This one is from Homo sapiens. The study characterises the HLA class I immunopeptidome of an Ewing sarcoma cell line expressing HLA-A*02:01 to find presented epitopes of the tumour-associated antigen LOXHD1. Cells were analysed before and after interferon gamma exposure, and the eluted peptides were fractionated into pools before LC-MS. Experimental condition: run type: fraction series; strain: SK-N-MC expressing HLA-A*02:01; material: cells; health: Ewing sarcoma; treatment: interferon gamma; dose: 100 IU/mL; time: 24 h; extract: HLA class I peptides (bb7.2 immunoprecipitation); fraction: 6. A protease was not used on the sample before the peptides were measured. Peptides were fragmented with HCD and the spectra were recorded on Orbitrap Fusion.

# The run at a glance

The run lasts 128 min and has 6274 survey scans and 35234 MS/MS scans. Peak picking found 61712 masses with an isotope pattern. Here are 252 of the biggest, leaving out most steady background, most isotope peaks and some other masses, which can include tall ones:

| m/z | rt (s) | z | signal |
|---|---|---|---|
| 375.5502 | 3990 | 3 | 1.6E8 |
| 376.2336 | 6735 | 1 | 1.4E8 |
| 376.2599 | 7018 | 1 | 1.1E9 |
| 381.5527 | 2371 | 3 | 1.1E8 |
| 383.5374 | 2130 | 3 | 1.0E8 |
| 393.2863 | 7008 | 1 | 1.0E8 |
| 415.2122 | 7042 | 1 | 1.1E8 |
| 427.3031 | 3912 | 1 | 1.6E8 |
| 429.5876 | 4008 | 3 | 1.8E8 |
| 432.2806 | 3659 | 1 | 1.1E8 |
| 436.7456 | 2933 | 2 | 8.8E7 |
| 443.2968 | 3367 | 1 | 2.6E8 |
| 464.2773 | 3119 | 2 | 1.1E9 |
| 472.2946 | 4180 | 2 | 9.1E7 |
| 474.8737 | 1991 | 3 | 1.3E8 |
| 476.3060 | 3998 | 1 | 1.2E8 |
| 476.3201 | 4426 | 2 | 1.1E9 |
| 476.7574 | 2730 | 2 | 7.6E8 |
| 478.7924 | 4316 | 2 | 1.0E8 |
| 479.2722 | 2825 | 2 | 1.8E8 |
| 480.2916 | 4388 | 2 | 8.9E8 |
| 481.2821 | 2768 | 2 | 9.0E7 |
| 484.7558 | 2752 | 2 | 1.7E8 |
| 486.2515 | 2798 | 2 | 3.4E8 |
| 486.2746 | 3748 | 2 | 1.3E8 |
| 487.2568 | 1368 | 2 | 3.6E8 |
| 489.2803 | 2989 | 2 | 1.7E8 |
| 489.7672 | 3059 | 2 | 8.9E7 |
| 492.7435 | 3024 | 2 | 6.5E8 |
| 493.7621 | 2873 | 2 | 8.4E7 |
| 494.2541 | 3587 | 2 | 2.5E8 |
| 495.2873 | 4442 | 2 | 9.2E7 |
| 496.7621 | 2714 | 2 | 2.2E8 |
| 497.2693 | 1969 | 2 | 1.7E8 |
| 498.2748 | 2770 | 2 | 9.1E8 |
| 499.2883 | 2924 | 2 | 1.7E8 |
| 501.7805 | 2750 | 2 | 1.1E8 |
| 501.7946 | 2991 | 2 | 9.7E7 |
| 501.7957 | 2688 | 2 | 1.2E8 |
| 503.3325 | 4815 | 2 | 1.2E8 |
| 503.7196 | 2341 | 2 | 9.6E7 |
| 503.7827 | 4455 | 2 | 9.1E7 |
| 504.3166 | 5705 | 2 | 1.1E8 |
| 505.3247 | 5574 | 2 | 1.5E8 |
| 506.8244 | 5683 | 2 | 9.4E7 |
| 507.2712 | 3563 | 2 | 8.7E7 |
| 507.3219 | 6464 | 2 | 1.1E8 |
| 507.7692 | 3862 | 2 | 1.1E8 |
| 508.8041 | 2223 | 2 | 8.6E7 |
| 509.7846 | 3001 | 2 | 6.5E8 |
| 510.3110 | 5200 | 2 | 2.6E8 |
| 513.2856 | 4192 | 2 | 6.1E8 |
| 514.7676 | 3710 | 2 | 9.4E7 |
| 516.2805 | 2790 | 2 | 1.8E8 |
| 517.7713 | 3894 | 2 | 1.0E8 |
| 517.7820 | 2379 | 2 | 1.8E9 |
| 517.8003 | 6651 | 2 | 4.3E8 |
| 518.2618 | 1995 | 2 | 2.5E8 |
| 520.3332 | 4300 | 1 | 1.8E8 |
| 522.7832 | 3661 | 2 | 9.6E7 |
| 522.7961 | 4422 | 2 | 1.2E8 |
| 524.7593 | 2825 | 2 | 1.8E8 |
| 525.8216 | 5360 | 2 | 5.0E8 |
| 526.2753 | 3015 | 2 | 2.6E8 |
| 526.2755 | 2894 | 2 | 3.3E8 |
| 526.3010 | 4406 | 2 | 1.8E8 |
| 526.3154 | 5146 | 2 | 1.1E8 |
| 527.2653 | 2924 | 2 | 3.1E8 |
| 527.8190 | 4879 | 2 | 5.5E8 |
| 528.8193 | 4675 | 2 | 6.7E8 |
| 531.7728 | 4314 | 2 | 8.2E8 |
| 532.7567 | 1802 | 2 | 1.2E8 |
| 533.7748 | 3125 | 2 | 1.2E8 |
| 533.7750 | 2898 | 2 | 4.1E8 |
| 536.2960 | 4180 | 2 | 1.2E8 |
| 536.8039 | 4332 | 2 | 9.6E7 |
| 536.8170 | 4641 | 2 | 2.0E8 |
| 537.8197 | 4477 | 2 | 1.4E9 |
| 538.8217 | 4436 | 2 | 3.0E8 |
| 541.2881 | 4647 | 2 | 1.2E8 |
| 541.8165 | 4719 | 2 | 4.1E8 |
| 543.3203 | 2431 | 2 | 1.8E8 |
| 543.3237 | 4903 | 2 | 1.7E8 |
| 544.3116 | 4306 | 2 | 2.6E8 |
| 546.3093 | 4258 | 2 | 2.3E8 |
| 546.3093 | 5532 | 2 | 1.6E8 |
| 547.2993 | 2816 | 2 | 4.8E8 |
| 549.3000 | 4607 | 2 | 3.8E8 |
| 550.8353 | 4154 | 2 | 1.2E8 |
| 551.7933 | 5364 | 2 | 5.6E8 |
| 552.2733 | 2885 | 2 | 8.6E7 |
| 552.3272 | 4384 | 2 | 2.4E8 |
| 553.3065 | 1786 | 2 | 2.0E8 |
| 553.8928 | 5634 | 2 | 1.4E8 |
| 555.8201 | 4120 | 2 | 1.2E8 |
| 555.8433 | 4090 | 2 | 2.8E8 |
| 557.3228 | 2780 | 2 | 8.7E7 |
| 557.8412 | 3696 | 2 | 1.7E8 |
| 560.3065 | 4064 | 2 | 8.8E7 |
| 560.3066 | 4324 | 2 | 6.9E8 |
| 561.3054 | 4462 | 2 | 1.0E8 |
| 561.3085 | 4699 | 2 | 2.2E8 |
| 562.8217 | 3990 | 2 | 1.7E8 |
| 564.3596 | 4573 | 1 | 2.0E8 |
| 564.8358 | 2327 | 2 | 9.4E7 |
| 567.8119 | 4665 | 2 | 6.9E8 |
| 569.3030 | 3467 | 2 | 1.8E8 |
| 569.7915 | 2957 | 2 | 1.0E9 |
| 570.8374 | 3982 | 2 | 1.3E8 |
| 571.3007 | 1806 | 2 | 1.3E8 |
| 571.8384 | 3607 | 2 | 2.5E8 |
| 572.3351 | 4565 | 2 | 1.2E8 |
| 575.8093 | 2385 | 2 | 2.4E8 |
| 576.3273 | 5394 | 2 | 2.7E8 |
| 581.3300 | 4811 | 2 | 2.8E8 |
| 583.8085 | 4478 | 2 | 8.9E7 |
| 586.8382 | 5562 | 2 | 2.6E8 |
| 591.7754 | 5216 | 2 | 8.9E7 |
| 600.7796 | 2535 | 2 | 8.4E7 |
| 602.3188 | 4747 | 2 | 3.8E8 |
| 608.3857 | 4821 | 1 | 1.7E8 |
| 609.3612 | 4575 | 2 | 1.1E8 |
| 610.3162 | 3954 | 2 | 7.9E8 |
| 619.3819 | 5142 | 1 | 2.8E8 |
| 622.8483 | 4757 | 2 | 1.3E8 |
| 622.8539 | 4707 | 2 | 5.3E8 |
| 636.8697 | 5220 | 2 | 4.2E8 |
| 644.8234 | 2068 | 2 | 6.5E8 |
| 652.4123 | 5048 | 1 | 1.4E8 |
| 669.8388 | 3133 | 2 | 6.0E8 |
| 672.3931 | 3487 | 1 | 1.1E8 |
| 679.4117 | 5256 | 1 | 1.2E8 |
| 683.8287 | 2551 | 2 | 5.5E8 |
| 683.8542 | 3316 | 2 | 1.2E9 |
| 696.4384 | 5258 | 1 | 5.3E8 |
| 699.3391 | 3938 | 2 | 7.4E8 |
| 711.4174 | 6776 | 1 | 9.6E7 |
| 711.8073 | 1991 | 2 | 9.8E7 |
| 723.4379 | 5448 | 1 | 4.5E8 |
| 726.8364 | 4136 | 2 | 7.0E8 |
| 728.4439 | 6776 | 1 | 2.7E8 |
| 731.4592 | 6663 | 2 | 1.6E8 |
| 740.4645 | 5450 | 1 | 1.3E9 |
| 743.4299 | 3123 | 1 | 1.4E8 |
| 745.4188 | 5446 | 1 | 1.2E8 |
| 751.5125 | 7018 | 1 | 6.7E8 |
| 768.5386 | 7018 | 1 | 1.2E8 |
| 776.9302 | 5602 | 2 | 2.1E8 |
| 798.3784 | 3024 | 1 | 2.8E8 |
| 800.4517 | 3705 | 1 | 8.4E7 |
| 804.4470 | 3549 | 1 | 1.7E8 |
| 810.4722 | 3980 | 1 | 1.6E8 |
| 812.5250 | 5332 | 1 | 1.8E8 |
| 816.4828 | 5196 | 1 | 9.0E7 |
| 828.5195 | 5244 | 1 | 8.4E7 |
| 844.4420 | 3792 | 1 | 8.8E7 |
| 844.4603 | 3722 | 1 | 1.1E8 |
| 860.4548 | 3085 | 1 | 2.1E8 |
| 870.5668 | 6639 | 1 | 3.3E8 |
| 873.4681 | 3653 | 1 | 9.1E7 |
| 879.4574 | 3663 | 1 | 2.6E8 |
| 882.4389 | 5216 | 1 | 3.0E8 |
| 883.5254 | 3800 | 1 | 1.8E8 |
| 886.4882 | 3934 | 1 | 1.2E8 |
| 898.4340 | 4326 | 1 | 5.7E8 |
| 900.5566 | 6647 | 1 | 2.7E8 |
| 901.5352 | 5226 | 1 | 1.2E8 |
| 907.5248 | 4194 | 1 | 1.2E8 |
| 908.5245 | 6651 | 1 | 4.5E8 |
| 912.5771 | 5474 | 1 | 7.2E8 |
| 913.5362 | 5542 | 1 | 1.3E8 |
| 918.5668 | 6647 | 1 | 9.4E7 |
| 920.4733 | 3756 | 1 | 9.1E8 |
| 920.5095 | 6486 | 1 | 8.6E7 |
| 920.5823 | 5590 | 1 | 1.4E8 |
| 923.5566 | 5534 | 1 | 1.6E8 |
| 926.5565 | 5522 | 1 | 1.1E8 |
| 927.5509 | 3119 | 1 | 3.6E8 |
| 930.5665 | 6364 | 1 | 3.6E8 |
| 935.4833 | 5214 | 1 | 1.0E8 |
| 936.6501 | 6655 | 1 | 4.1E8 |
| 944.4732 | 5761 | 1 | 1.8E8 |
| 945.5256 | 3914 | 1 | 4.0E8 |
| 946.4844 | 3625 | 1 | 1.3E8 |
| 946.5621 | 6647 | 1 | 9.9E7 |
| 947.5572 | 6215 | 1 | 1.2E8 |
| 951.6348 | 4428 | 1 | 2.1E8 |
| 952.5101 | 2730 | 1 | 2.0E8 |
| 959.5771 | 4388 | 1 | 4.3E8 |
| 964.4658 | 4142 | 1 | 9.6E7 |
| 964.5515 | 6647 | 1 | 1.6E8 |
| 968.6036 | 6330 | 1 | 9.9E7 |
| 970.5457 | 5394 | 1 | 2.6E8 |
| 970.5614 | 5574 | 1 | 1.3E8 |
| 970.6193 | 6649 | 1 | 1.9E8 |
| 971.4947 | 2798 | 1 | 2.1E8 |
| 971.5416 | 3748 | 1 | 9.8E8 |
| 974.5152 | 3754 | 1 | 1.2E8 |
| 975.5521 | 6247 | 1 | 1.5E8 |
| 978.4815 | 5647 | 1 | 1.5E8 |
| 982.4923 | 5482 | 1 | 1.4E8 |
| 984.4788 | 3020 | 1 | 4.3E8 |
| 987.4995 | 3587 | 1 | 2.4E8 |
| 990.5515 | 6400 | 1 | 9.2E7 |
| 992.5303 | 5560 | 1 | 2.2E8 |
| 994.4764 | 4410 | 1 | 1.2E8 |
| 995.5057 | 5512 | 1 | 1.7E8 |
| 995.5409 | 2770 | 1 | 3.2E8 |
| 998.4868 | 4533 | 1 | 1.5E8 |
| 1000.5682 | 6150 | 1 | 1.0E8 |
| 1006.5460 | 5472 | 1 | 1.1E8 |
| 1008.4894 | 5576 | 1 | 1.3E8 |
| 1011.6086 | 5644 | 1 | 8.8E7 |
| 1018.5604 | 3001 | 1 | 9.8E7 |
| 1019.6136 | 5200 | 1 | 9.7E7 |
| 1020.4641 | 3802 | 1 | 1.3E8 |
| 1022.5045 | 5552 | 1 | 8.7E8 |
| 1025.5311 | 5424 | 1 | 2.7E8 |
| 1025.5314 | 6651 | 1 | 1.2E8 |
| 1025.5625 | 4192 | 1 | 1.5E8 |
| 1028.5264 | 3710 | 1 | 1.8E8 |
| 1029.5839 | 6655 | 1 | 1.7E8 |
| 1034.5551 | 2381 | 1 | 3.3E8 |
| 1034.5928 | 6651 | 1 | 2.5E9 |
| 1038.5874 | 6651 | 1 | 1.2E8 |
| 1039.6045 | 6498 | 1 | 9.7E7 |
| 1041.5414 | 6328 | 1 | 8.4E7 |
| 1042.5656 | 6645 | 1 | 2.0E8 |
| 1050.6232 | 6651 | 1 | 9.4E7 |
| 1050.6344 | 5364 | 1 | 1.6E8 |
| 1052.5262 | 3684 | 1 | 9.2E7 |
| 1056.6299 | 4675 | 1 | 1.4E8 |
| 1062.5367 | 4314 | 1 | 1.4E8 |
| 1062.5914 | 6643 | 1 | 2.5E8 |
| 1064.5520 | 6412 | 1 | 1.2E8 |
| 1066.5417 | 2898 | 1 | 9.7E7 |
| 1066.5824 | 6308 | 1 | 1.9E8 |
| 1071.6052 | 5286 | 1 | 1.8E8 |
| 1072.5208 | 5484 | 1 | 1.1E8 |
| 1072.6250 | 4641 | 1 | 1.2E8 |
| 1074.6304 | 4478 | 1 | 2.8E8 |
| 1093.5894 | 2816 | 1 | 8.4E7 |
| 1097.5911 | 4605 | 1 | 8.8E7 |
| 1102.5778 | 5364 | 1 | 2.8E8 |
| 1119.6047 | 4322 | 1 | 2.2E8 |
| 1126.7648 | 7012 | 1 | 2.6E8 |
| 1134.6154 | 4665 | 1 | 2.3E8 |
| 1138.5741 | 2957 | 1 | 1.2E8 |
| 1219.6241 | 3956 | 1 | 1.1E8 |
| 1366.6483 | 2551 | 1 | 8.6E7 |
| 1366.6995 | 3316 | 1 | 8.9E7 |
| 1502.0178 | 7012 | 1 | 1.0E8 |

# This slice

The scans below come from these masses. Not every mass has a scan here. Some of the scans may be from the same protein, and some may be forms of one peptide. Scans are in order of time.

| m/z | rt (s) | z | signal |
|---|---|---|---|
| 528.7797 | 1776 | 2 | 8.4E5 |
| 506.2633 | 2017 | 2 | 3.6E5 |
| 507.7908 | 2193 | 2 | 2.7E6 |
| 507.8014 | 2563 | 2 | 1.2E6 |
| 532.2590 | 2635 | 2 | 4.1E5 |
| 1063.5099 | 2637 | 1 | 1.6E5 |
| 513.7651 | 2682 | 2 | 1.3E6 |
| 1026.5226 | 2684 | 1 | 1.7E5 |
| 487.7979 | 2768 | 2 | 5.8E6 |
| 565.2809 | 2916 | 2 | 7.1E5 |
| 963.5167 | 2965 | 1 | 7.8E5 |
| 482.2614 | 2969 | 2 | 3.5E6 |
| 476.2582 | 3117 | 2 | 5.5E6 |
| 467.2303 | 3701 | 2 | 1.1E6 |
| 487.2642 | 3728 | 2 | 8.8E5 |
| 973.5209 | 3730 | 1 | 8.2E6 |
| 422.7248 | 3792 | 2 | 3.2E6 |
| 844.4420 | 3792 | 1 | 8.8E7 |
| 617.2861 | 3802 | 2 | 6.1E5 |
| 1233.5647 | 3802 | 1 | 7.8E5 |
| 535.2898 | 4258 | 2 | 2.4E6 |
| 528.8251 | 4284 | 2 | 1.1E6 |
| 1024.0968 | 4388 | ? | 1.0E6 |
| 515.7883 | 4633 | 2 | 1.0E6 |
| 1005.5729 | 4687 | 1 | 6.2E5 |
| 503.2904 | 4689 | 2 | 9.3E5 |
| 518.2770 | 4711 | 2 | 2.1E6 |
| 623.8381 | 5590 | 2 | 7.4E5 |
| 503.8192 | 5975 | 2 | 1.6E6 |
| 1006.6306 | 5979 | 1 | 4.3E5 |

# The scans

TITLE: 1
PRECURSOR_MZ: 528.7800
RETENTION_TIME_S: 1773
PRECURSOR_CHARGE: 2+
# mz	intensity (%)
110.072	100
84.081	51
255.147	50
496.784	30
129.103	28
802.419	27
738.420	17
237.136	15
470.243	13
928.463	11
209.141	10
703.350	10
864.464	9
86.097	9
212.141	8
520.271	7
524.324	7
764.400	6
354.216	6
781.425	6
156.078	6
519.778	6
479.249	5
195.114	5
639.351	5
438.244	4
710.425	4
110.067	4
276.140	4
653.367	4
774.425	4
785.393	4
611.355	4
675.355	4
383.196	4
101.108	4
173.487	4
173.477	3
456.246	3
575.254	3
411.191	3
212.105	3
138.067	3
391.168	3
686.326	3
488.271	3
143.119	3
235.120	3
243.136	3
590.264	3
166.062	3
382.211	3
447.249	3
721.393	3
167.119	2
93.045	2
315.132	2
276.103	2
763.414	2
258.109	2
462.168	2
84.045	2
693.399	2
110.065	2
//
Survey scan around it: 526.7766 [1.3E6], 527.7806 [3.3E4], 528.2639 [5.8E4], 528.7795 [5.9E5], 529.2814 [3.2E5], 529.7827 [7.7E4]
Assigned peaks:
110.072  immonium H
84.081  immonium K-NH3
255.147  y2
496.784  precursor-CH4SO++
802.419  b7
738.420  b7-CH4SO
237.136  y2-H2O
470.243  b8++
928.463  y8
703.350  b6
864.464  y8-CH4SO
86.097  immonium L/I
212.141  b2-CH4SO
520.271  precursor-NH3++
524.324  y5
764.400  y7-NH3
354.216  y3
781.425  y7
519.778  precursor-H2O++
639.351  b6-CH4SO
276.140  b2
653.367  y6
774.425  a7
785.393  b7-NH3
675.355  a6
101.108  a1
686.326  b6-NH3
590.264  b5
382.211  y7-H2O++
315.132  int QEG
276.103  int M(ox)Q
763.414  y7-H2O
258.109  int QE
462.168  int M(ox)QEG
84.045  immonium E-H2O
Peptide: KM(ox)QEGIVHV
Confidence: high, 99%

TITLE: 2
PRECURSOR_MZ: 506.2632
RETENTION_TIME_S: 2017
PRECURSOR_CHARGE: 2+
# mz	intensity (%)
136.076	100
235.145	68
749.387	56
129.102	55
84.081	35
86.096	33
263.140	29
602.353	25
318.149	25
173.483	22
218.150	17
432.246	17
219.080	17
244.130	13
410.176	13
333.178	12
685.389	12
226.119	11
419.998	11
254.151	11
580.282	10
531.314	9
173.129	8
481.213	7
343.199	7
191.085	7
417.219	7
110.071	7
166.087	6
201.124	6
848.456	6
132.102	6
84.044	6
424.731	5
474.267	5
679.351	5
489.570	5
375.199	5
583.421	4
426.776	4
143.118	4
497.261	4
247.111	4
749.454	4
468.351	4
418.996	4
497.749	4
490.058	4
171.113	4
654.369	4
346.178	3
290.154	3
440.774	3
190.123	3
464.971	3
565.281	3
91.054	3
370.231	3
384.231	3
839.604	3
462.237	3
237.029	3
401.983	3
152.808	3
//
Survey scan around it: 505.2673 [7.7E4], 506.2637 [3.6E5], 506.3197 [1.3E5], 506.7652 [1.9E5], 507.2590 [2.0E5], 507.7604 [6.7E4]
Assigned peaks:
136.076  immonium Y
235.145  a2
749.387  y7
84.081  immonium K-NH3
263.140  b2
602.353  y6
318.149  int VM(ox)A
218.150  y2
432.246  y4
219.080  int M(ox)A
244.130  int DK
410.176  b3
333.178  y3
685.389  y7-CH4SO
580.282  b5
531.314  y5
481.213  b4
343.199  y7-CH4SO++
191.085  int M(ox)A-CO
417.219  int VM(ox)AV
201.124  y2-NH3
848.456  y8
424.731  y8++
474.267  precursor-CH4SO++
679.351  b6
375.199  y7++
143.118  int AV-CO
497.261  precursor-H2O++
247.111  int VM(ox)
497.749  precursor-NH3++
171.113  int AV
346.178  b3-CH4SO
Peptide: YVM(ox)AVVDKA
Confidence: high, 99%

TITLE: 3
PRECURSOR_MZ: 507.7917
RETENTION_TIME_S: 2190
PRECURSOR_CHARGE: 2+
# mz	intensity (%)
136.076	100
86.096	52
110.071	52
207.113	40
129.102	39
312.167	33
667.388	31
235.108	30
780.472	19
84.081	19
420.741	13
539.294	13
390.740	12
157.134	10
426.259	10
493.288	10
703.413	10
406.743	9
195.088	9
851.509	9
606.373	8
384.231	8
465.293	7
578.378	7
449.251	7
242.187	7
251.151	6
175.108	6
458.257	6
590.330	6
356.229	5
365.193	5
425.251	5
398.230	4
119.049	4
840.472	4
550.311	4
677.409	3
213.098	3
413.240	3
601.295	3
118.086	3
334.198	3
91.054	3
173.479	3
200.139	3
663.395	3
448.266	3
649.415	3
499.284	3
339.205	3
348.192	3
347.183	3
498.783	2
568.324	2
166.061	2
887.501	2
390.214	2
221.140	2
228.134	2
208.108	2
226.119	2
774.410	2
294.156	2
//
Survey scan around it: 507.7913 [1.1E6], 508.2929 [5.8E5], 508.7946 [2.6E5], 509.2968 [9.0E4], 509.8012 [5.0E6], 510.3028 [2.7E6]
Assigned peaks:
136.076  immonium Y
86.096  immonium L/I
110.071  immonium H
207.113  a2
312.167  y3
667.388  y6
235.108  b2
780.472  y7
84.081  immonium K-NH3
420.741  b7++
539.294  y5
390.740  y7++
426.259  y8++
493.288  int KNIH
703.413  b6
195.088  int HG
851.509  y8
449.251  b8++
242.187  int IK
251.151  int IH
175.108  y2
590.330  b5
356.229  int IKN
365.193  int NIH
425.251  y4
840.472  b7
118.086  y1
334.198  y6++
200.139  int NI-CO
499.284  precursor-H2O++ isotope
348.192  b3
498.783  precursor-H2O++
228.134  int NI
294.156  y3-H2O
Peptide: YAIKNIHGV
Confidence: high, 99%

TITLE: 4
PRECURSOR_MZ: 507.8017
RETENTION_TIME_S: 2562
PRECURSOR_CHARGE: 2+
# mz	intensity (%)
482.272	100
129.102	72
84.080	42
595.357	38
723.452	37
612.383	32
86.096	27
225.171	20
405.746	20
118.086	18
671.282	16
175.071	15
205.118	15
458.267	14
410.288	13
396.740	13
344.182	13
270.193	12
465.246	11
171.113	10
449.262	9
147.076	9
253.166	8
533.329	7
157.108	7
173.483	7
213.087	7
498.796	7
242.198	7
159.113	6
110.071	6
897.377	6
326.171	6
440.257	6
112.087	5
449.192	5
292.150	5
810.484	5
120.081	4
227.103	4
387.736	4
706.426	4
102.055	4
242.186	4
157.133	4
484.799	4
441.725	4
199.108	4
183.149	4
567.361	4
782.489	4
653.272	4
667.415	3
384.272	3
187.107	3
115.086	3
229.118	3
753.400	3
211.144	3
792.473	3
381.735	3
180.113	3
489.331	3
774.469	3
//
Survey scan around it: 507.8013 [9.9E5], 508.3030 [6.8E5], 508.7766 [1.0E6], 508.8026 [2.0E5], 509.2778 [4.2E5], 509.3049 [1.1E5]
Assigned peaks:
482.272  b4
84.080  immonium K-NH3
595.357  b5
723.452  b6
86.096  immonium L/I
405.746  b7++
118.086  y1
175.071  int SS
205.118  y2
396.740  b7-H2O++
270.193  b2
465.246  b4-NH3
449.262  b8++
147.076  int SS-CO
253.166  b2-NH3
533.329  y5
213.087  int PD
498.796  precursor-H2O++
242.198  a2
326.171  int LPD
440.257  b8-H2O++
112.087  immonium R-NH3
292.150  y3
810.484  b7
706.426  b6-NH3
242.186  int LK
183.149  int LP-CO
567.361  a5
782.489  a7
187.107  y2-H2O
229.118  int DL
211.144  int LP
792.473  b7-H2O
Peptide: RLPDLKSSV
Confidence: high, 99%

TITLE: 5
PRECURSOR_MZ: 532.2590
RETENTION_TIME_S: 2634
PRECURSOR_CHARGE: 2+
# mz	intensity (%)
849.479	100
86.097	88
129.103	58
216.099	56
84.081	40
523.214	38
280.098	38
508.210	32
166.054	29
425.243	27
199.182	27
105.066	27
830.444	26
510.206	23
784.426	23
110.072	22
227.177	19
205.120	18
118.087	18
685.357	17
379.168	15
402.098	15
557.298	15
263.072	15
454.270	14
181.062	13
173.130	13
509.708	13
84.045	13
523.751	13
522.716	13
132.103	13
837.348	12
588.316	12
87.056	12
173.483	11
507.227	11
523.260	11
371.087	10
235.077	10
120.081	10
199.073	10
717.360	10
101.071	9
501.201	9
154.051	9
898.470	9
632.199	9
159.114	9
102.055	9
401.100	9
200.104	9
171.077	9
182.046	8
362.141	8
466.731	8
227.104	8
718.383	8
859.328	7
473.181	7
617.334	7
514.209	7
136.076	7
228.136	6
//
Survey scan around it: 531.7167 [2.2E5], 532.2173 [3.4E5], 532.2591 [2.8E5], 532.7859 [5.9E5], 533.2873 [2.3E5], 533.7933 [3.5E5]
Assigned peaks:
86.097  immonium L/I
216.099  y2-CH4SO
280.098  y2
166.054  y1
199.182  a2
784.426  b8
227.177  b2
685.357  b7
379.168  y3
557.298  b6
263.072  y2-NH3
84.045  immonium Q-NH3
523.751  precursor-NH3++
837.348  y8
87.056  immonium N
507.227  y4
523.260  precursor-H2O++
101.071  immonium Q
898.470  b9
102.055  y1-CH4SO
362.141  y3-NH3
Peptide: LLDSGAQVNM(ox)
Confidence: high, 99%

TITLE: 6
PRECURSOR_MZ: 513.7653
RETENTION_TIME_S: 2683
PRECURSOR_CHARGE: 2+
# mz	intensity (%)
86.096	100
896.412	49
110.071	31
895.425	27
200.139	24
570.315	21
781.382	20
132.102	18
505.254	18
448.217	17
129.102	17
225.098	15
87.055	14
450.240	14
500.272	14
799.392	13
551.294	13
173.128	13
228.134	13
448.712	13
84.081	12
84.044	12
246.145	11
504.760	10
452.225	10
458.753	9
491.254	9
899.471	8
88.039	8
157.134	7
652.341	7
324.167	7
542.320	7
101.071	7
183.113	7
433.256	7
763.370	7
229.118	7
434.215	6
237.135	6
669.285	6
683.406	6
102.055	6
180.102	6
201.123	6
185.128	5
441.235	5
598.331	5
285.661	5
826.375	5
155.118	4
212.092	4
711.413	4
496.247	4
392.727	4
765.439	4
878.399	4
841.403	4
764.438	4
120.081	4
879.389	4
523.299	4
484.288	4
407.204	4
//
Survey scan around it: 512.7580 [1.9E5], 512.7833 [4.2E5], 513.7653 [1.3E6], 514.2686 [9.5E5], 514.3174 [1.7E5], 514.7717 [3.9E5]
Assigned peaks:
86.096  immonium L/I
110.071  immonium H
895.425  b8
200.139  a2
781.382  b7
132.102  y1
505.254  precursor-NH3++
448.217  b8++
225.098  int SH
87.055  a1
799.392  y7
551.294  b5
173.128  int LS-CO
228.134  b2
84.044  immonium E-H2O
246.145  y2
504.760  precursor-H2O++
452.225  b4
652.341  b6
324.167  int SHV
183.113  int LS-H2O
763.370  b7-H2O
229.118  y2-NH3
434.215  b4-H2O
237.135  int HV
102.055  immonium E
201.123  int LS
878.399  b8-NH3
523.299  a5
Peptide: NLSHVTENL
Confidence: high, 99%

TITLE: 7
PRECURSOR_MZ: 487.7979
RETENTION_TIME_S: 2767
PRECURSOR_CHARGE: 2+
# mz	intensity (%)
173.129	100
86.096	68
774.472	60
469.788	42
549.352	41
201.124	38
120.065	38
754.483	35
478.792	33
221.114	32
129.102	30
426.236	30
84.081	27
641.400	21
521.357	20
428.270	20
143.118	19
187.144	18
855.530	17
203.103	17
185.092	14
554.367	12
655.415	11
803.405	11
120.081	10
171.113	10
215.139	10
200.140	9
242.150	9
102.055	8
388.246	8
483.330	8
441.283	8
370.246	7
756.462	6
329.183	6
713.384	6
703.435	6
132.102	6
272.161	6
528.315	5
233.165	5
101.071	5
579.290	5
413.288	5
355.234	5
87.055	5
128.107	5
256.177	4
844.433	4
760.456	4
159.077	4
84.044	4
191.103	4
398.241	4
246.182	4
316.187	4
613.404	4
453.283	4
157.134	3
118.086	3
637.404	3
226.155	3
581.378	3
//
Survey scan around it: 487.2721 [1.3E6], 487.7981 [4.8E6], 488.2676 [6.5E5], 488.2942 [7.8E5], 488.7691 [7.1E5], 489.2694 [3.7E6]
Assigned peaks:
173.129  a2
86.096  immonium L/I
774.472  y8
201.124  b2
120.065  y1
754.483  b8
478.792  precursor-H2O++
221.114  y2
84.081  immonium K-NH3
641.400  b7
428.270  b9++
143.118  int GI-CO
187.144  int LT-CO
855.530  b9
203.103  y2-H2O
171.113  int GI
215.139  int LT
200.140  int AK
242.150  int AGI
102.055  y1-H2O
370.246  int KAGI
756.462  y8-H2O
703.435  y7
272.161  b3
528.315  b6
355.234  int AGIL
316.187  y3-H2O
613.404  a7
453.283  b5-H2O
Peptide: SIAKAGILTT
Confidence: high, 99%

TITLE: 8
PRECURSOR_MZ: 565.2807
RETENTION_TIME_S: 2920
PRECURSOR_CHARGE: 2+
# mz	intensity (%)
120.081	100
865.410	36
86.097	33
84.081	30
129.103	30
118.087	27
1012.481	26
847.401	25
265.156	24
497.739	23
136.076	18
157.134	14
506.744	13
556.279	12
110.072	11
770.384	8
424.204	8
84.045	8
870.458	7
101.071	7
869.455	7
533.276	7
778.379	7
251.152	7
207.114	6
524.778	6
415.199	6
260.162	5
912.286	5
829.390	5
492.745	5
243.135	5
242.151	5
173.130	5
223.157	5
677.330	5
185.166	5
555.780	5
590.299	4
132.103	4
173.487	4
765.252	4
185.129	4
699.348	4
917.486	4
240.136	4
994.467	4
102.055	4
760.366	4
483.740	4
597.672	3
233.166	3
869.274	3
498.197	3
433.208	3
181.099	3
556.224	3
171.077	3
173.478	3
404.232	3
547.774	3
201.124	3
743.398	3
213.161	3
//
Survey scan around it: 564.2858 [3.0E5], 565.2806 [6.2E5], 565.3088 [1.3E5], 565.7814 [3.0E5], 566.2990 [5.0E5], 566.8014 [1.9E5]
Assigned peaks:
120.081  immonium F
865.410  b8
84.081  immonium K-NH3
118.087  y1
1012.481  b9
847.401  b8-H2O
265.156  y2
497.739  b9-H2O++
506.744  b9++
556.279  precursor-H2O++
424.204  b8-H2O++
84.045  immonium E-H2O
101.071  immonium Q
533.276  b4
778.379  b7
677.330  b6
590.299  b5
240.136  b2-NH3
994.467  b9-H2O
102.055  immonium E
760.366  b7-H2O
433.208  b8++
404.232  b3
Peptide: KQFEGSTSFV
Confidence: high, 99%

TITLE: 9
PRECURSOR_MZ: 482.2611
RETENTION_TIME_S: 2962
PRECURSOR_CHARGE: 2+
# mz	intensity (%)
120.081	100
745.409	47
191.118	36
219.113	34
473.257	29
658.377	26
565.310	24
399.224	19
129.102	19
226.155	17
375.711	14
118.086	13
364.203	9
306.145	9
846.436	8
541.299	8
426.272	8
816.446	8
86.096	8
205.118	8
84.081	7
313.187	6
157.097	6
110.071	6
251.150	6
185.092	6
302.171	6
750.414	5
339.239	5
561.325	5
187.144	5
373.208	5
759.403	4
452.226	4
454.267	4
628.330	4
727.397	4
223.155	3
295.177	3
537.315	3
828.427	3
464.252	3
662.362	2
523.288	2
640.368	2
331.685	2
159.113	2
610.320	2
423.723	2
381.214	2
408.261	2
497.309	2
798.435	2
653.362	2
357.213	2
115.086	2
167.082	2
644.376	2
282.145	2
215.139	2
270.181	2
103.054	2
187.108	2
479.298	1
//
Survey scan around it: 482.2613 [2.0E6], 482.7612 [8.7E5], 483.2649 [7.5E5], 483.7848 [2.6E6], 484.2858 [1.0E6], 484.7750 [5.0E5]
Assigned peaks:
120.081  immonium F
745.409  y7
191.118  a2
219.113  b2
473.257  precursor-H2O++
658.377  y6
226.155  int PK
118.086  y1
364.203  y7-H2O++
306.145  b3
846.436  b8
541.299  int PKIDS
426.272  int SPKI
816.446  y8
86.096  immonium L/I
205.118  y2
84.081  immonium K-NH3
313.187  int SPK
157.097  int SP-CO
185.092  int SP
339.239  int PKI
561.325  y5
373.208  y7++
759.403  b7
454.267  int PKID
727.397  y7-H2O
295.177  int SPK-H2O
828.427  b8-H2O
640.368  y6-H2O
423.723  b8++
798.435  y8-H2O
357.213  int KID
167.082  int SP-H2O
644.376  b6
187.108  y2-H2O
Peptide: FASPKIDSV
Confidence: high, 99%

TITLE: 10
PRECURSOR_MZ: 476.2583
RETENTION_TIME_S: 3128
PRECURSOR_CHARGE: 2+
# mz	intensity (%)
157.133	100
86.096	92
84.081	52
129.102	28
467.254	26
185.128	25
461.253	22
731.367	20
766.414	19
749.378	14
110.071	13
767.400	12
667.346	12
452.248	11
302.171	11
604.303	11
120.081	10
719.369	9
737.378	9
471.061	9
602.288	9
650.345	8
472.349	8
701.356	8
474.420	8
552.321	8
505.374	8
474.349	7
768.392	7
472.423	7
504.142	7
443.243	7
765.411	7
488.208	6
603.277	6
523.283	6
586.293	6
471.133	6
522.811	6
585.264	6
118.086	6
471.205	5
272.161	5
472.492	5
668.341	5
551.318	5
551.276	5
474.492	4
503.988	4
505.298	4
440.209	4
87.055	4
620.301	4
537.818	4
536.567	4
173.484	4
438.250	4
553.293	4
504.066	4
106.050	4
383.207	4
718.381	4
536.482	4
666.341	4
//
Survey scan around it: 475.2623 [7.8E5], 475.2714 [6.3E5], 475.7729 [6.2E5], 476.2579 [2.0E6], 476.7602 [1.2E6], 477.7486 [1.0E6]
Assigned peaks: no ion series assigned
Peptide: no confident match

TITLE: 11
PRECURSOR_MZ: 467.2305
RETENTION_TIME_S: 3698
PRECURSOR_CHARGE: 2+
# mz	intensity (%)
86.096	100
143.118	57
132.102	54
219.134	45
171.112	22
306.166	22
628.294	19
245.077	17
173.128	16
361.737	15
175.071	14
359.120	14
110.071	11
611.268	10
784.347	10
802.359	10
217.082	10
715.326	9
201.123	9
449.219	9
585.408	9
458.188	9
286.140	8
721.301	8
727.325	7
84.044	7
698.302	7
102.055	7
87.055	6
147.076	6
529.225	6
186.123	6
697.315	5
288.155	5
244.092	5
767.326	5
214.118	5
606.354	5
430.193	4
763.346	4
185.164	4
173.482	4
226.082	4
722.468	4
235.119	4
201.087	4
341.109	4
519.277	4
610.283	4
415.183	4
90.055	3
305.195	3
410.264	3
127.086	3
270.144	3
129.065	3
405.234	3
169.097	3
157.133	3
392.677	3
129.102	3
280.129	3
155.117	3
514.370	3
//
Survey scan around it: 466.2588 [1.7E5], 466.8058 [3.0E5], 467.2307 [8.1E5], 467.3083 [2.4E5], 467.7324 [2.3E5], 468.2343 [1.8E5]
Assigned peaks:
86.096  immonium L/I
143.118  int AV-CO
132.102  y1
219.134  y2
171.112  int AV
306.166  y3
628.294  b6
175.071  int SS
611.268  b6-NH3
784.347  b8-H2O
802.359  b8
715.326  b7
201.123  a2
458.188  b4
286.140  int DAV
698.302  b7-NH3
87.055  immonium N
147.076  int SS-CO
529.225  b5
697.315  b7-H2O
288.155  y3-H2O
430.193  a4
610.283  b6-H2O
405.234  y4
Peptide: DLNDAVSSL
Confidence: medium, 70%
Other contenders: NVDEGISSL (very low, 25%)
Different peptides fit this precursor.

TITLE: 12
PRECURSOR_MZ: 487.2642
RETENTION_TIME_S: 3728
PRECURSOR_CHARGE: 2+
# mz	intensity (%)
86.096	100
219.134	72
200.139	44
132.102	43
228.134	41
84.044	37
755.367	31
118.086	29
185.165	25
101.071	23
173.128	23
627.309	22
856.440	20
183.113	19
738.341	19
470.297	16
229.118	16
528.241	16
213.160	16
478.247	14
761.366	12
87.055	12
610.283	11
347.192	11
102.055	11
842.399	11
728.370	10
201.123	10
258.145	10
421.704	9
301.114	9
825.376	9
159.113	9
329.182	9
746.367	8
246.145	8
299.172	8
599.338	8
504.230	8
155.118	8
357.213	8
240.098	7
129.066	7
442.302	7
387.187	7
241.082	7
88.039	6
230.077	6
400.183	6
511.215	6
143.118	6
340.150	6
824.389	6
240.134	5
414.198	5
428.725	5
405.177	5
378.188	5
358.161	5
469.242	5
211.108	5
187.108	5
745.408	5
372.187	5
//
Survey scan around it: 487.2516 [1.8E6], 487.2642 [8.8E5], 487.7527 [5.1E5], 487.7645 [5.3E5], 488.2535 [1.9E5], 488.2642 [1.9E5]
Assigned peaks:
86.096  immonium L/I
84.044  immonium E-H2O
118.086  y1
185.165  a2
101.071  immonium Q
856.440  b8
470.297  b5
229.118  y2-NH3
213.160  b2
761.366  y7
102.055  immonium E
258.145  int LSG
246.145  y2
599.338  b6
504.230  y4
357.213  b4
442.302  a5
387.187  int SGIE
240.134  int LSG-H2O
358.161  y3-NH3
Peptide: VLSGIEEQV
Confidence: fairly high, 90%
Other contenders: VIGVTEEQV (very low, 10%)
Different peptides fit this precursor.
Probable co-eluting peptide: NLADNVQSI (2+), giving y1 132.102, y2 219.134, b2 228.134, b3 299.172, y3 347.192, b4 414.198, b5 528.241, b6 627.309, y7 746.367, b7 755.367, b8 842.399

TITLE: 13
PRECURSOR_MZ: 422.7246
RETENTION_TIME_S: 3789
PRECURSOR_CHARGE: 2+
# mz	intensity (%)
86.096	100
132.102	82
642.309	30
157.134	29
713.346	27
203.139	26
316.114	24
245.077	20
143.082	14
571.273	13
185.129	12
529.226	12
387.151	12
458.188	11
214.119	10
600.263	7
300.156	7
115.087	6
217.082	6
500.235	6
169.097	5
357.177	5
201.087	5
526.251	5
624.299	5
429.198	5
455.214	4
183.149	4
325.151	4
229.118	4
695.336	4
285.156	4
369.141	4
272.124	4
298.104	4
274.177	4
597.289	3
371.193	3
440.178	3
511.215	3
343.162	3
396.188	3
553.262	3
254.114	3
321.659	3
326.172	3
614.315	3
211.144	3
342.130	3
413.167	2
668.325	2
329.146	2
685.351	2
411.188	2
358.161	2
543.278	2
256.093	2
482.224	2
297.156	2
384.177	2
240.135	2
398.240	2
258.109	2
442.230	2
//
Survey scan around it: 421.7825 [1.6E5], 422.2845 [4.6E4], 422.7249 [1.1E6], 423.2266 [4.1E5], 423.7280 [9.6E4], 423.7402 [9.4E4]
Assigned peaks:
86.096  immonium L/I
132.102  y1
642.309  b7
157.134  a2
713.346  b8
203.139  y2
316.114  int DEA
245.077  int DE
143.082  int AA
571.273  b6
185.129  b2
387.151  int DEAA
214.119  int AAA
300.156  b3
115.087  int AA-CO
217.082  int DE-CO
500.235  b5
201.087  int EA
624.299  b7-H2O
429.198  b4
229.118  int LD
695.336  b8-H2O
285.156  int AAAA
272.124  int EAA
298.104  int DEA-H2O
274.177  y3
343.162  int EAAA
553.262  b6-H2O
254.114  int EAA-H2O
614.315  a7
685.351  a8
411.188  b4-H2O
358.161  int LDE
543.278  a6
482.224  b5-H2O
Peptide: ALDEAAAAL
Confidence: high, 98%

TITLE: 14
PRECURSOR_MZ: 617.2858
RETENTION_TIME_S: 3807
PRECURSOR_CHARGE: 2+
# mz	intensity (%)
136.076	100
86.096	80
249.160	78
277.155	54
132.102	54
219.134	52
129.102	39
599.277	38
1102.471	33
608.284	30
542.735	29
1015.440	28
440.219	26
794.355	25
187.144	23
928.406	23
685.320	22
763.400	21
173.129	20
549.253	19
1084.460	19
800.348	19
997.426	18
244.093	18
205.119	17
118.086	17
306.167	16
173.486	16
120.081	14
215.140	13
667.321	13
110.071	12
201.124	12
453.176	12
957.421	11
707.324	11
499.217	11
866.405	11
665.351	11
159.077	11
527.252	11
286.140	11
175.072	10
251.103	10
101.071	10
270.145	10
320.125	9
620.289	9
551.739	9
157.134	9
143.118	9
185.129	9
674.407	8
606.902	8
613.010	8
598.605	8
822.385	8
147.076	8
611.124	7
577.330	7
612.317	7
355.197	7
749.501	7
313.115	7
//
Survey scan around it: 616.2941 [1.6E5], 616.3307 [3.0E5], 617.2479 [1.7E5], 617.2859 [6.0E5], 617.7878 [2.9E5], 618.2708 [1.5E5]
Assigned peaks:
136.076  immonium Y
86.096  immonium L/I
249.160  a2
277.155  b2
132.102  y1
219.134  y2
1102.471  b10
608.284  precursor-H2O++
1015.440  b9
440.219  b3
794.355  y8
928.406  b8
685.320  b6
549.253  y5
1084.460  b10-H2O
800.348  b7
997.426  b9-H2O
244.093  int DQ
306.167  y3
201.124  y2-H2O
957.421  y9
707.324  y7
159.077  int SA
527.252  b4
175.072  int SS
251.103  int YS
101.071  immonium Q
620.289  y6
147.076  int SS-CO
Peptide: YLYSSADQSSL
Confidence: high, 99%

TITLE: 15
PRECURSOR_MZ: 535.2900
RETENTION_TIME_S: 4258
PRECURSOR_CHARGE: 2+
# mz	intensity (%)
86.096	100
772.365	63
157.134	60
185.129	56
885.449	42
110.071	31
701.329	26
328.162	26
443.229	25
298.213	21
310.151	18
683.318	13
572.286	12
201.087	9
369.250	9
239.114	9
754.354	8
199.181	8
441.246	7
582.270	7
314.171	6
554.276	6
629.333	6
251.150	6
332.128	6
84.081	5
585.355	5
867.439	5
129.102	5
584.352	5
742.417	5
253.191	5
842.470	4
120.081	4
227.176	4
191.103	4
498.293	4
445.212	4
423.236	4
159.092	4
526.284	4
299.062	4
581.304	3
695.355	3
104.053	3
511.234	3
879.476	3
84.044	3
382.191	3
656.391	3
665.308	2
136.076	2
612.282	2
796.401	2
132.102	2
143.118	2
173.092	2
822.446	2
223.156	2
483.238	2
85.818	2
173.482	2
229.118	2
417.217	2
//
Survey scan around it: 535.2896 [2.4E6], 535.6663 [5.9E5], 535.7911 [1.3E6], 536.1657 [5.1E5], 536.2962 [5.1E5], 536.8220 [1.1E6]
Assigned peaks:
86.096  immonium L/I
772.365  y7
157.134  a2
185.129  b2
885.449  y8
110.071  immonium H
701.329  y6
328.162  y3
443.229  y8++
298.213  b3
310.151  y3-H2O
683.318  y6-H2O
572.286  y5
201.087  int AE
369.250  b4
239.114  int HT
754.354  y7-H2O
199.181  int LI-CO
441.246  y4
314.171  int IAE
554.276  y5-H2O
629.333  b6
251.150  int IH
332.128  int AEM
867.439  y8-H2O
742.417  b7
227.176  int LI
191.103  y2
498.293  b5
445.212  int IAEM
423.236  y4-H2O
526.284  precursor-H2O++
104.053  immonium M
511.234  int EMIH
879.476  b8
84.044  immonium E-H2O
382.191  int MIH
173.092  y2-H2O
223.156  int IH-CO
483.238  int MIHT
Peptide: ALIAEMIHTA
Confidence: high, 99%

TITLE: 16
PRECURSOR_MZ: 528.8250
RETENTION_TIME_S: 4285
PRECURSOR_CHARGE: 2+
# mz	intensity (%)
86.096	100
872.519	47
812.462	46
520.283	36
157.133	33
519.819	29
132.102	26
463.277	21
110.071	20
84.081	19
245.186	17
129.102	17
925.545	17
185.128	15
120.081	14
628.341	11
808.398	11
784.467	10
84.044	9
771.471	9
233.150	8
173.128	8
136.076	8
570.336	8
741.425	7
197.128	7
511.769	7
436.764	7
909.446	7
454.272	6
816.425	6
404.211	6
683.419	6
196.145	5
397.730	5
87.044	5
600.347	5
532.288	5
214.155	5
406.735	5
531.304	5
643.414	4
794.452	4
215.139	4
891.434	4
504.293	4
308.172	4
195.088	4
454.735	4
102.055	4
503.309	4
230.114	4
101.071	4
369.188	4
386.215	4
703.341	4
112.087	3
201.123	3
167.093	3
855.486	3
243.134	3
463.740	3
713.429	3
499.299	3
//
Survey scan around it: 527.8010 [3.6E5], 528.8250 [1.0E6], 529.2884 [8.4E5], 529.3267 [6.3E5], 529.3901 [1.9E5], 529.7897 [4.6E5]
Assigned peaks:
86.096  immonium L/I
872.519  y7
812.462  b7
157.133  a2
519.819  precursor-H2O++
132.102  y1
463.277  b8++
245.186  y2
925.545  b8
185.128  b2
784.467  a7
84.044  immonium E-H2O
771.471  y6
570.336  b5
197.128  int LT-H2O
436.764  y7++
454.272  b8-H2O++
683.419  b6
397.730  b7-H2O++
406.735  b7++
643.414  y5
794.452  b7-H2O
215.139  int LT
102.055  immonium E
230.114  int TQ
101.071  immonium Q
386.215  int TQR
112.087  immonium R-NH3
855.486  y7-NH3
243.134  int LE
499.299  int LTQR
Peptide: ALTQRLELL
Confidence: high, 99%

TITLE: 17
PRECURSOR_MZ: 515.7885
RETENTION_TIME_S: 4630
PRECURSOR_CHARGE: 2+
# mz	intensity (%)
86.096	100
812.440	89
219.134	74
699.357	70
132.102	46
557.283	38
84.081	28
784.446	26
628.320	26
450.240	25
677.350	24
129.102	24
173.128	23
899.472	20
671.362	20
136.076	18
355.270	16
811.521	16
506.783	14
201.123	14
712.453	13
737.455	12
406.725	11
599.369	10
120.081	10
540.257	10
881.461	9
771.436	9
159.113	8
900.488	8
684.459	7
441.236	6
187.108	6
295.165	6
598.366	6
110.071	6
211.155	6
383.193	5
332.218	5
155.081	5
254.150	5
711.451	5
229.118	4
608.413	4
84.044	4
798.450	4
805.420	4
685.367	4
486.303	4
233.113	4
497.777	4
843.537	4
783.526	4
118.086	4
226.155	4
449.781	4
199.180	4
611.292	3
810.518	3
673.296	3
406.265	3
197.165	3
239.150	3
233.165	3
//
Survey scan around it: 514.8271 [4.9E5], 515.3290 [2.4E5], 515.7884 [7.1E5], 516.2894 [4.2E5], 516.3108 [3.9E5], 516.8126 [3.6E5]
Assigned peaks:
86.096  immonium L/I
812.440  b7
219.134  y2
699.357  b6
132.102  y1
557.283  b4
784.446  a7
628.320  b5
450.240  b8++
899.472  b8
671.362  a6
506.783  precursor-H2O++
201.123  y2-H2O
406.725  b7++
540.257  b4-NH3
881.461  b8-H2O
441.236  b8-H2O++
332.218  y3
611.292  b5-NH3
239.150  b2-NH3
Peptide: RVWDAALSL
Confidence: high, 99%
Probable co-eluting peptide: KLIPGVEYL (2+), giving y2 295.165, b3 355.270, b6 608.413, y6 677.350, b7 737.455

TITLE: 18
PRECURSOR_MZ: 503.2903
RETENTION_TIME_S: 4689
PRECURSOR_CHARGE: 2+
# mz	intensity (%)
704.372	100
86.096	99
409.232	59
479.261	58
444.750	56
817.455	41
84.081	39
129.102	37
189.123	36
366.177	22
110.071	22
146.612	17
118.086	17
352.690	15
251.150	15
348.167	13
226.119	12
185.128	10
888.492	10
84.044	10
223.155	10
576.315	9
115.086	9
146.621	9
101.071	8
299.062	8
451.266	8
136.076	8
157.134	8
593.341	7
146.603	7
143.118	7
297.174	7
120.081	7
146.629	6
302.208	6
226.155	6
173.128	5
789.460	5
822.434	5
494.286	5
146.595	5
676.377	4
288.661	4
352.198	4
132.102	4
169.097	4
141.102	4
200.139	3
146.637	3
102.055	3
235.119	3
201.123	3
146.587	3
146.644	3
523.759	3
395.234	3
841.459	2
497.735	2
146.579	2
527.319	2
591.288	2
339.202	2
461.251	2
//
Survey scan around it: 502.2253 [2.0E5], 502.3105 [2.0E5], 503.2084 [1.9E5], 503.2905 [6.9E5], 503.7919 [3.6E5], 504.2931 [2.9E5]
Assigned peaks:
704.372  b6
86.096  immonium L/I
409.232  b7++
479.261  b4
444.750  b8++
817.455  b7
189.123  y2
366.177  b3
110.071  immonium H
118.086  y1
352.690  b6++
251.150  b2
348.167  b3-H2O
226.119  int PQ
185.128  int IA
888.492  b8
84.044  immonium Q-NH3
223.155  a2
576.315  b5
101.071  immonium Q
451.266  a4
157.134  int IA-CO
302.208  y3
789.460  a7
494.286  precursor-H2O++
676.377  a6
288.661  b5++
527.319  y5
339.202  int LPQ
461.251  b4-H2O
Peptide: HLDLPQIAV
Confidence: high, 99%

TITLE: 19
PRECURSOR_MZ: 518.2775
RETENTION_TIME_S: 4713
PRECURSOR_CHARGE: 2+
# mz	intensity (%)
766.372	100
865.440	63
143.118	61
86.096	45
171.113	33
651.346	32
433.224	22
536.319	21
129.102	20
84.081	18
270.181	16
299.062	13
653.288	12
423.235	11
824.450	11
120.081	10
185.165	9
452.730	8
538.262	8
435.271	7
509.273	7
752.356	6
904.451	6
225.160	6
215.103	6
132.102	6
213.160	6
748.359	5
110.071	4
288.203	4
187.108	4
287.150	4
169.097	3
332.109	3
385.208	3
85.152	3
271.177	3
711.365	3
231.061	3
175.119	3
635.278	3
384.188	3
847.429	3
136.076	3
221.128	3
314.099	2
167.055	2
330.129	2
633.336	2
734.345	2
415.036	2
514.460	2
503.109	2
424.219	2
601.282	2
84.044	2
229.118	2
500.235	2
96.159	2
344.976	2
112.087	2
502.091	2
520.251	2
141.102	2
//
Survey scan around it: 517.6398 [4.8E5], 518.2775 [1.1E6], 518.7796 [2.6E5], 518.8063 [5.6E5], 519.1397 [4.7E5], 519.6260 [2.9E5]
Assigned peaks:
766.372  y6
865.440  y7
143.118  a2
86.096  immonium L/I
171.113  b2
651.346  y5
433.224  y7++
536.319  y4
270.181  b3
120.081  immonium F
185.165  int LV-CO
452.730  b8++
435.271  y3
509.273  precursor-H2O++
904.451  b8
215.103  int VD
132.102  y1
213.160  int LV
288.203  y2
187.108  int VD-CO
332.109  int DDT
385.208  b4
271.177  y2-NH3
231.061  int DD
847.429  y7-H2O
314.099  int DDT-H2O
330.129  int VDD
633.336  y5-H2O
424.219  y7-H2O++
601.282  b6
500.235  b5
112.087  immonium R-NH3
520.251  int DTFR
Peptide: GLVDDTFRI
Confidence: high, 99%

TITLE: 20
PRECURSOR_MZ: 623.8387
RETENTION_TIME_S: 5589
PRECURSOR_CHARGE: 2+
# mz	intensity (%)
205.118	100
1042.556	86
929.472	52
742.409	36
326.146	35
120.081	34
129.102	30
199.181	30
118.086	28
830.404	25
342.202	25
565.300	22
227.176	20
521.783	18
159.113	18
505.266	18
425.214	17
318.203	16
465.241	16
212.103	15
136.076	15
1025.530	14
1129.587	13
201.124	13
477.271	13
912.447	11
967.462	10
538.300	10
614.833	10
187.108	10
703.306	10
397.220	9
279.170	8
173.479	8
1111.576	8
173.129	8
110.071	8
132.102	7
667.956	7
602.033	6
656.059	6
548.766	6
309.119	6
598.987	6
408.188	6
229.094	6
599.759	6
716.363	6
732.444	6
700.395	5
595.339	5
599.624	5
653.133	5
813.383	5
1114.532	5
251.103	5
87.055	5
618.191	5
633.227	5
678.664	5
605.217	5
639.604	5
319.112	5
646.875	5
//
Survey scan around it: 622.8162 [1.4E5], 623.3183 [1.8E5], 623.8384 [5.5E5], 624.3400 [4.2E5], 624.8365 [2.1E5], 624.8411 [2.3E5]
Assigned peaks:
205.118  y2
1042.556  b9
929.472  b8
742.409  y7
326.146  int PNN
199.181  a2
118.086  y1
830.404  b7
342.202  b3
227.176  b2
505.266  b4
425.214  int PNNV
318.203  y3
212.103  int PN
136.076  immonium Y
1025.530  b9-NH3
1129.587  b10
201.124  int LS
477.271  a4
912.447  b8-NH3
538.300  int PNNVL
614.833  precursor-H2O++
187.108  y2-H2O
1111.576  b10-H2O
173.129  int LS-CO
229.094  int NN
716.363  b6
813.383  b7-NH3
87.055  immonium N
Peptide: LLDYPNNVLSV
Confidence: high, 99%

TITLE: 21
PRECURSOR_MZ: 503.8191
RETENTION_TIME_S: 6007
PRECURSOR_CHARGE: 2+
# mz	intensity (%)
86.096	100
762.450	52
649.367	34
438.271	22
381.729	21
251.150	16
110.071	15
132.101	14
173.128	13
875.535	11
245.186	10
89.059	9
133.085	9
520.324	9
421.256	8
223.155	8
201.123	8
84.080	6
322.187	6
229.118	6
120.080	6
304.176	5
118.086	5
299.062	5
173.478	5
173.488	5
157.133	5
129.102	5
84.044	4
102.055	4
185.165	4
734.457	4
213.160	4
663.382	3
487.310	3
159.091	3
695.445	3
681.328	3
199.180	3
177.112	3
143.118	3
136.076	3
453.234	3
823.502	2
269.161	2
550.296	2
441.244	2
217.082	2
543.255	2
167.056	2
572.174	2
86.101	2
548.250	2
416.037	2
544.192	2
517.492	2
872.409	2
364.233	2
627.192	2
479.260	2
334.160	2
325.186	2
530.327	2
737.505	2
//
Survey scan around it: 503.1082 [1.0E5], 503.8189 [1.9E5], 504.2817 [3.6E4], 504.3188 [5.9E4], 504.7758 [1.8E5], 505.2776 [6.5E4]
Assigned peaks:
86.096  immonium L/I
762.450  b7
649.367  b6
438.271  b8++
381.729  b7++
251.150  b2
110.071  immonium H
132.101  y1
875.535  b8
245.186  y2
520.324  b5
421.256  b4
223.155  a2
201.123  int VE-CO
322.187  b3
229.118  int VE
304.176  b3-H2O
84.044  immonium E-H2O
102.055  immonium E
734.457  a7
487.310  y4
325.186  b6++
Peptide: HLAVVELLL
Confidence: high, 99%

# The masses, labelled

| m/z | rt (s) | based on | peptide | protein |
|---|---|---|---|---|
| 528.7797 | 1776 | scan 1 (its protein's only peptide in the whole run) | KM(ox)QEGIVHV | PPARA (rests on one peptide) |
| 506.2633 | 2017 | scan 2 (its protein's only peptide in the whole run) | YVM(ox)AVVDKA | MAP1B (rests on one peptide) |
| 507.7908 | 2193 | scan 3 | YAIKNIHGV | DNM2 |
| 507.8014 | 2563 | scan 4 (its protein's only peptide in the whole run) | RLPDLKSSV | SKIDA1 (rests on one peptide) |
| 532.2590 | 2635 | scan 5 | LLDSGAQVNM(ox) | ANKHD1 (or a close relative) |
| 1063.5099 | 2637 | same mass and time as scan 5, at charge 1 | LLDSGAQVNM(ox) | ANKHD1 (or a close relative) |
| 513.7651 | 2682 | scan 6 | NLSHVTENL | BRCA1 |
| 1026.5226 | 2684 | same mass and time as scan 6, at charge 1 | NLSHVTENL | BRCA1 |
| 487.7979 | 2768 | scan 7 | SIAKAGILTT | MCM7 |
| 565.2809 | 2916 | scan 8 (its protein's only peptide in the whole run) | KQFEGSTSFV | STXBP6 (rests on one peptide) |
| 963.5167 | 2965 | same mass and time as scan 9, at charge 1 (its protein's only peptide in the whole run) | FASPKIDSV | NUP153 (rests on one peptide) |
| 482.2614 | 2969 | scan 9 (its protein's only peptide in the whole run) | FASPKIDSV | NUP153 (rests on one peptide) |
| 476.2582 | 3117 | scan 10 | no label | - |
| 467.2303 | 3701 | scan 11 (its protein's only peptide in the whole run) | DLNDAVSSL (uncertain) | C1orf54, if the peptide is right (rests on one peptide) |
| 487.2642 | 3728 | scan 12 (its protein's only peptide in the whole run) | VLSGIEEQV | COPS7A (rests on one peptide) |
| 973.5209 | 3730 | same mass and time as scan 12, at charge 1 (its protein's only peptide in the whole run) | VLSGIEEQV | COPS7A (rests on one peptide) |
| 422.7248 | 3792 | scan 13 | ALDEAAAAL | ANKHD1 (or a close relative) |
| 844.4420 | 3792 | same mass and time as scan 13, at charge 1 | ALDEAAAAL | ANKHD1 (or a close relative) |
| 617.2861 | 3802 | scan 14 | YLYSSADQSSL | DNM2 |
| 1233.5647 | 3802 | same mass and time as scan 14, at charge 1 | YLYSSADQSSL | DNM2 |
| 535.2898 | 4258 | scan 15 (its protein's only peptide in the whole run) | ALIAEMIHTA | PDSS1 (rests on one peptide) |
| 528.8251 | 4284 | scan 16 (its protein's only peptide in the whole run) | ALTQRLELL | BICD2 (rests on one peptide) |
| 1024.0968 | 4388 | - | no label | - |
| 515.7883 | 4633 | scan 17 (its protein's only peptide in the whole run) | RVWDAALSL | EEF1AKMT3 (rests on one peptide) |
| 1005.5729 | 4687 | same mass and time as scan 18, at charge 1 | HLDLPQIAV | DNM2 |
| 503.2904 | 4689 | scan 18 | HLDLPQIAV | DNM2 |
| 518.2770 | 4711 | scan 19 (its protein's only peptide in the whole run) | GLVDDTFRI | VPS33B (rests on one peptide) |
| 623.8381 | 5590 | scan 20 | LLDYPNNVLSV | ANKHD1 |
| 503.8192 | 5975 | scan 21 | HLAVVELLL | ANKHD1 (or a close relative) |
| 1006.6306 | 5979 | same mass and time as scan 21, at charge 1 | HLAVVELLL | ANKHD1 (or a close relative) |

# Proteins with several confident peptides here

- Scans 3, 14 and 18: 3 peptides of Dynamin-2 (DNM2, P50570). These scans cover residues 28-36, 390-398 and 698-708 of its 870 residues.
- Scans 5, 13, 20 and 21: 4 peptides of Ankyrin repeat and KH domain-containing protein 1 (ANKHD1, Q8IWZ3). These scans cover residues 182-190, 424-433, 647-655 and 687-697 of its 2542 residues. 3 of the peptides could also come from a close relative.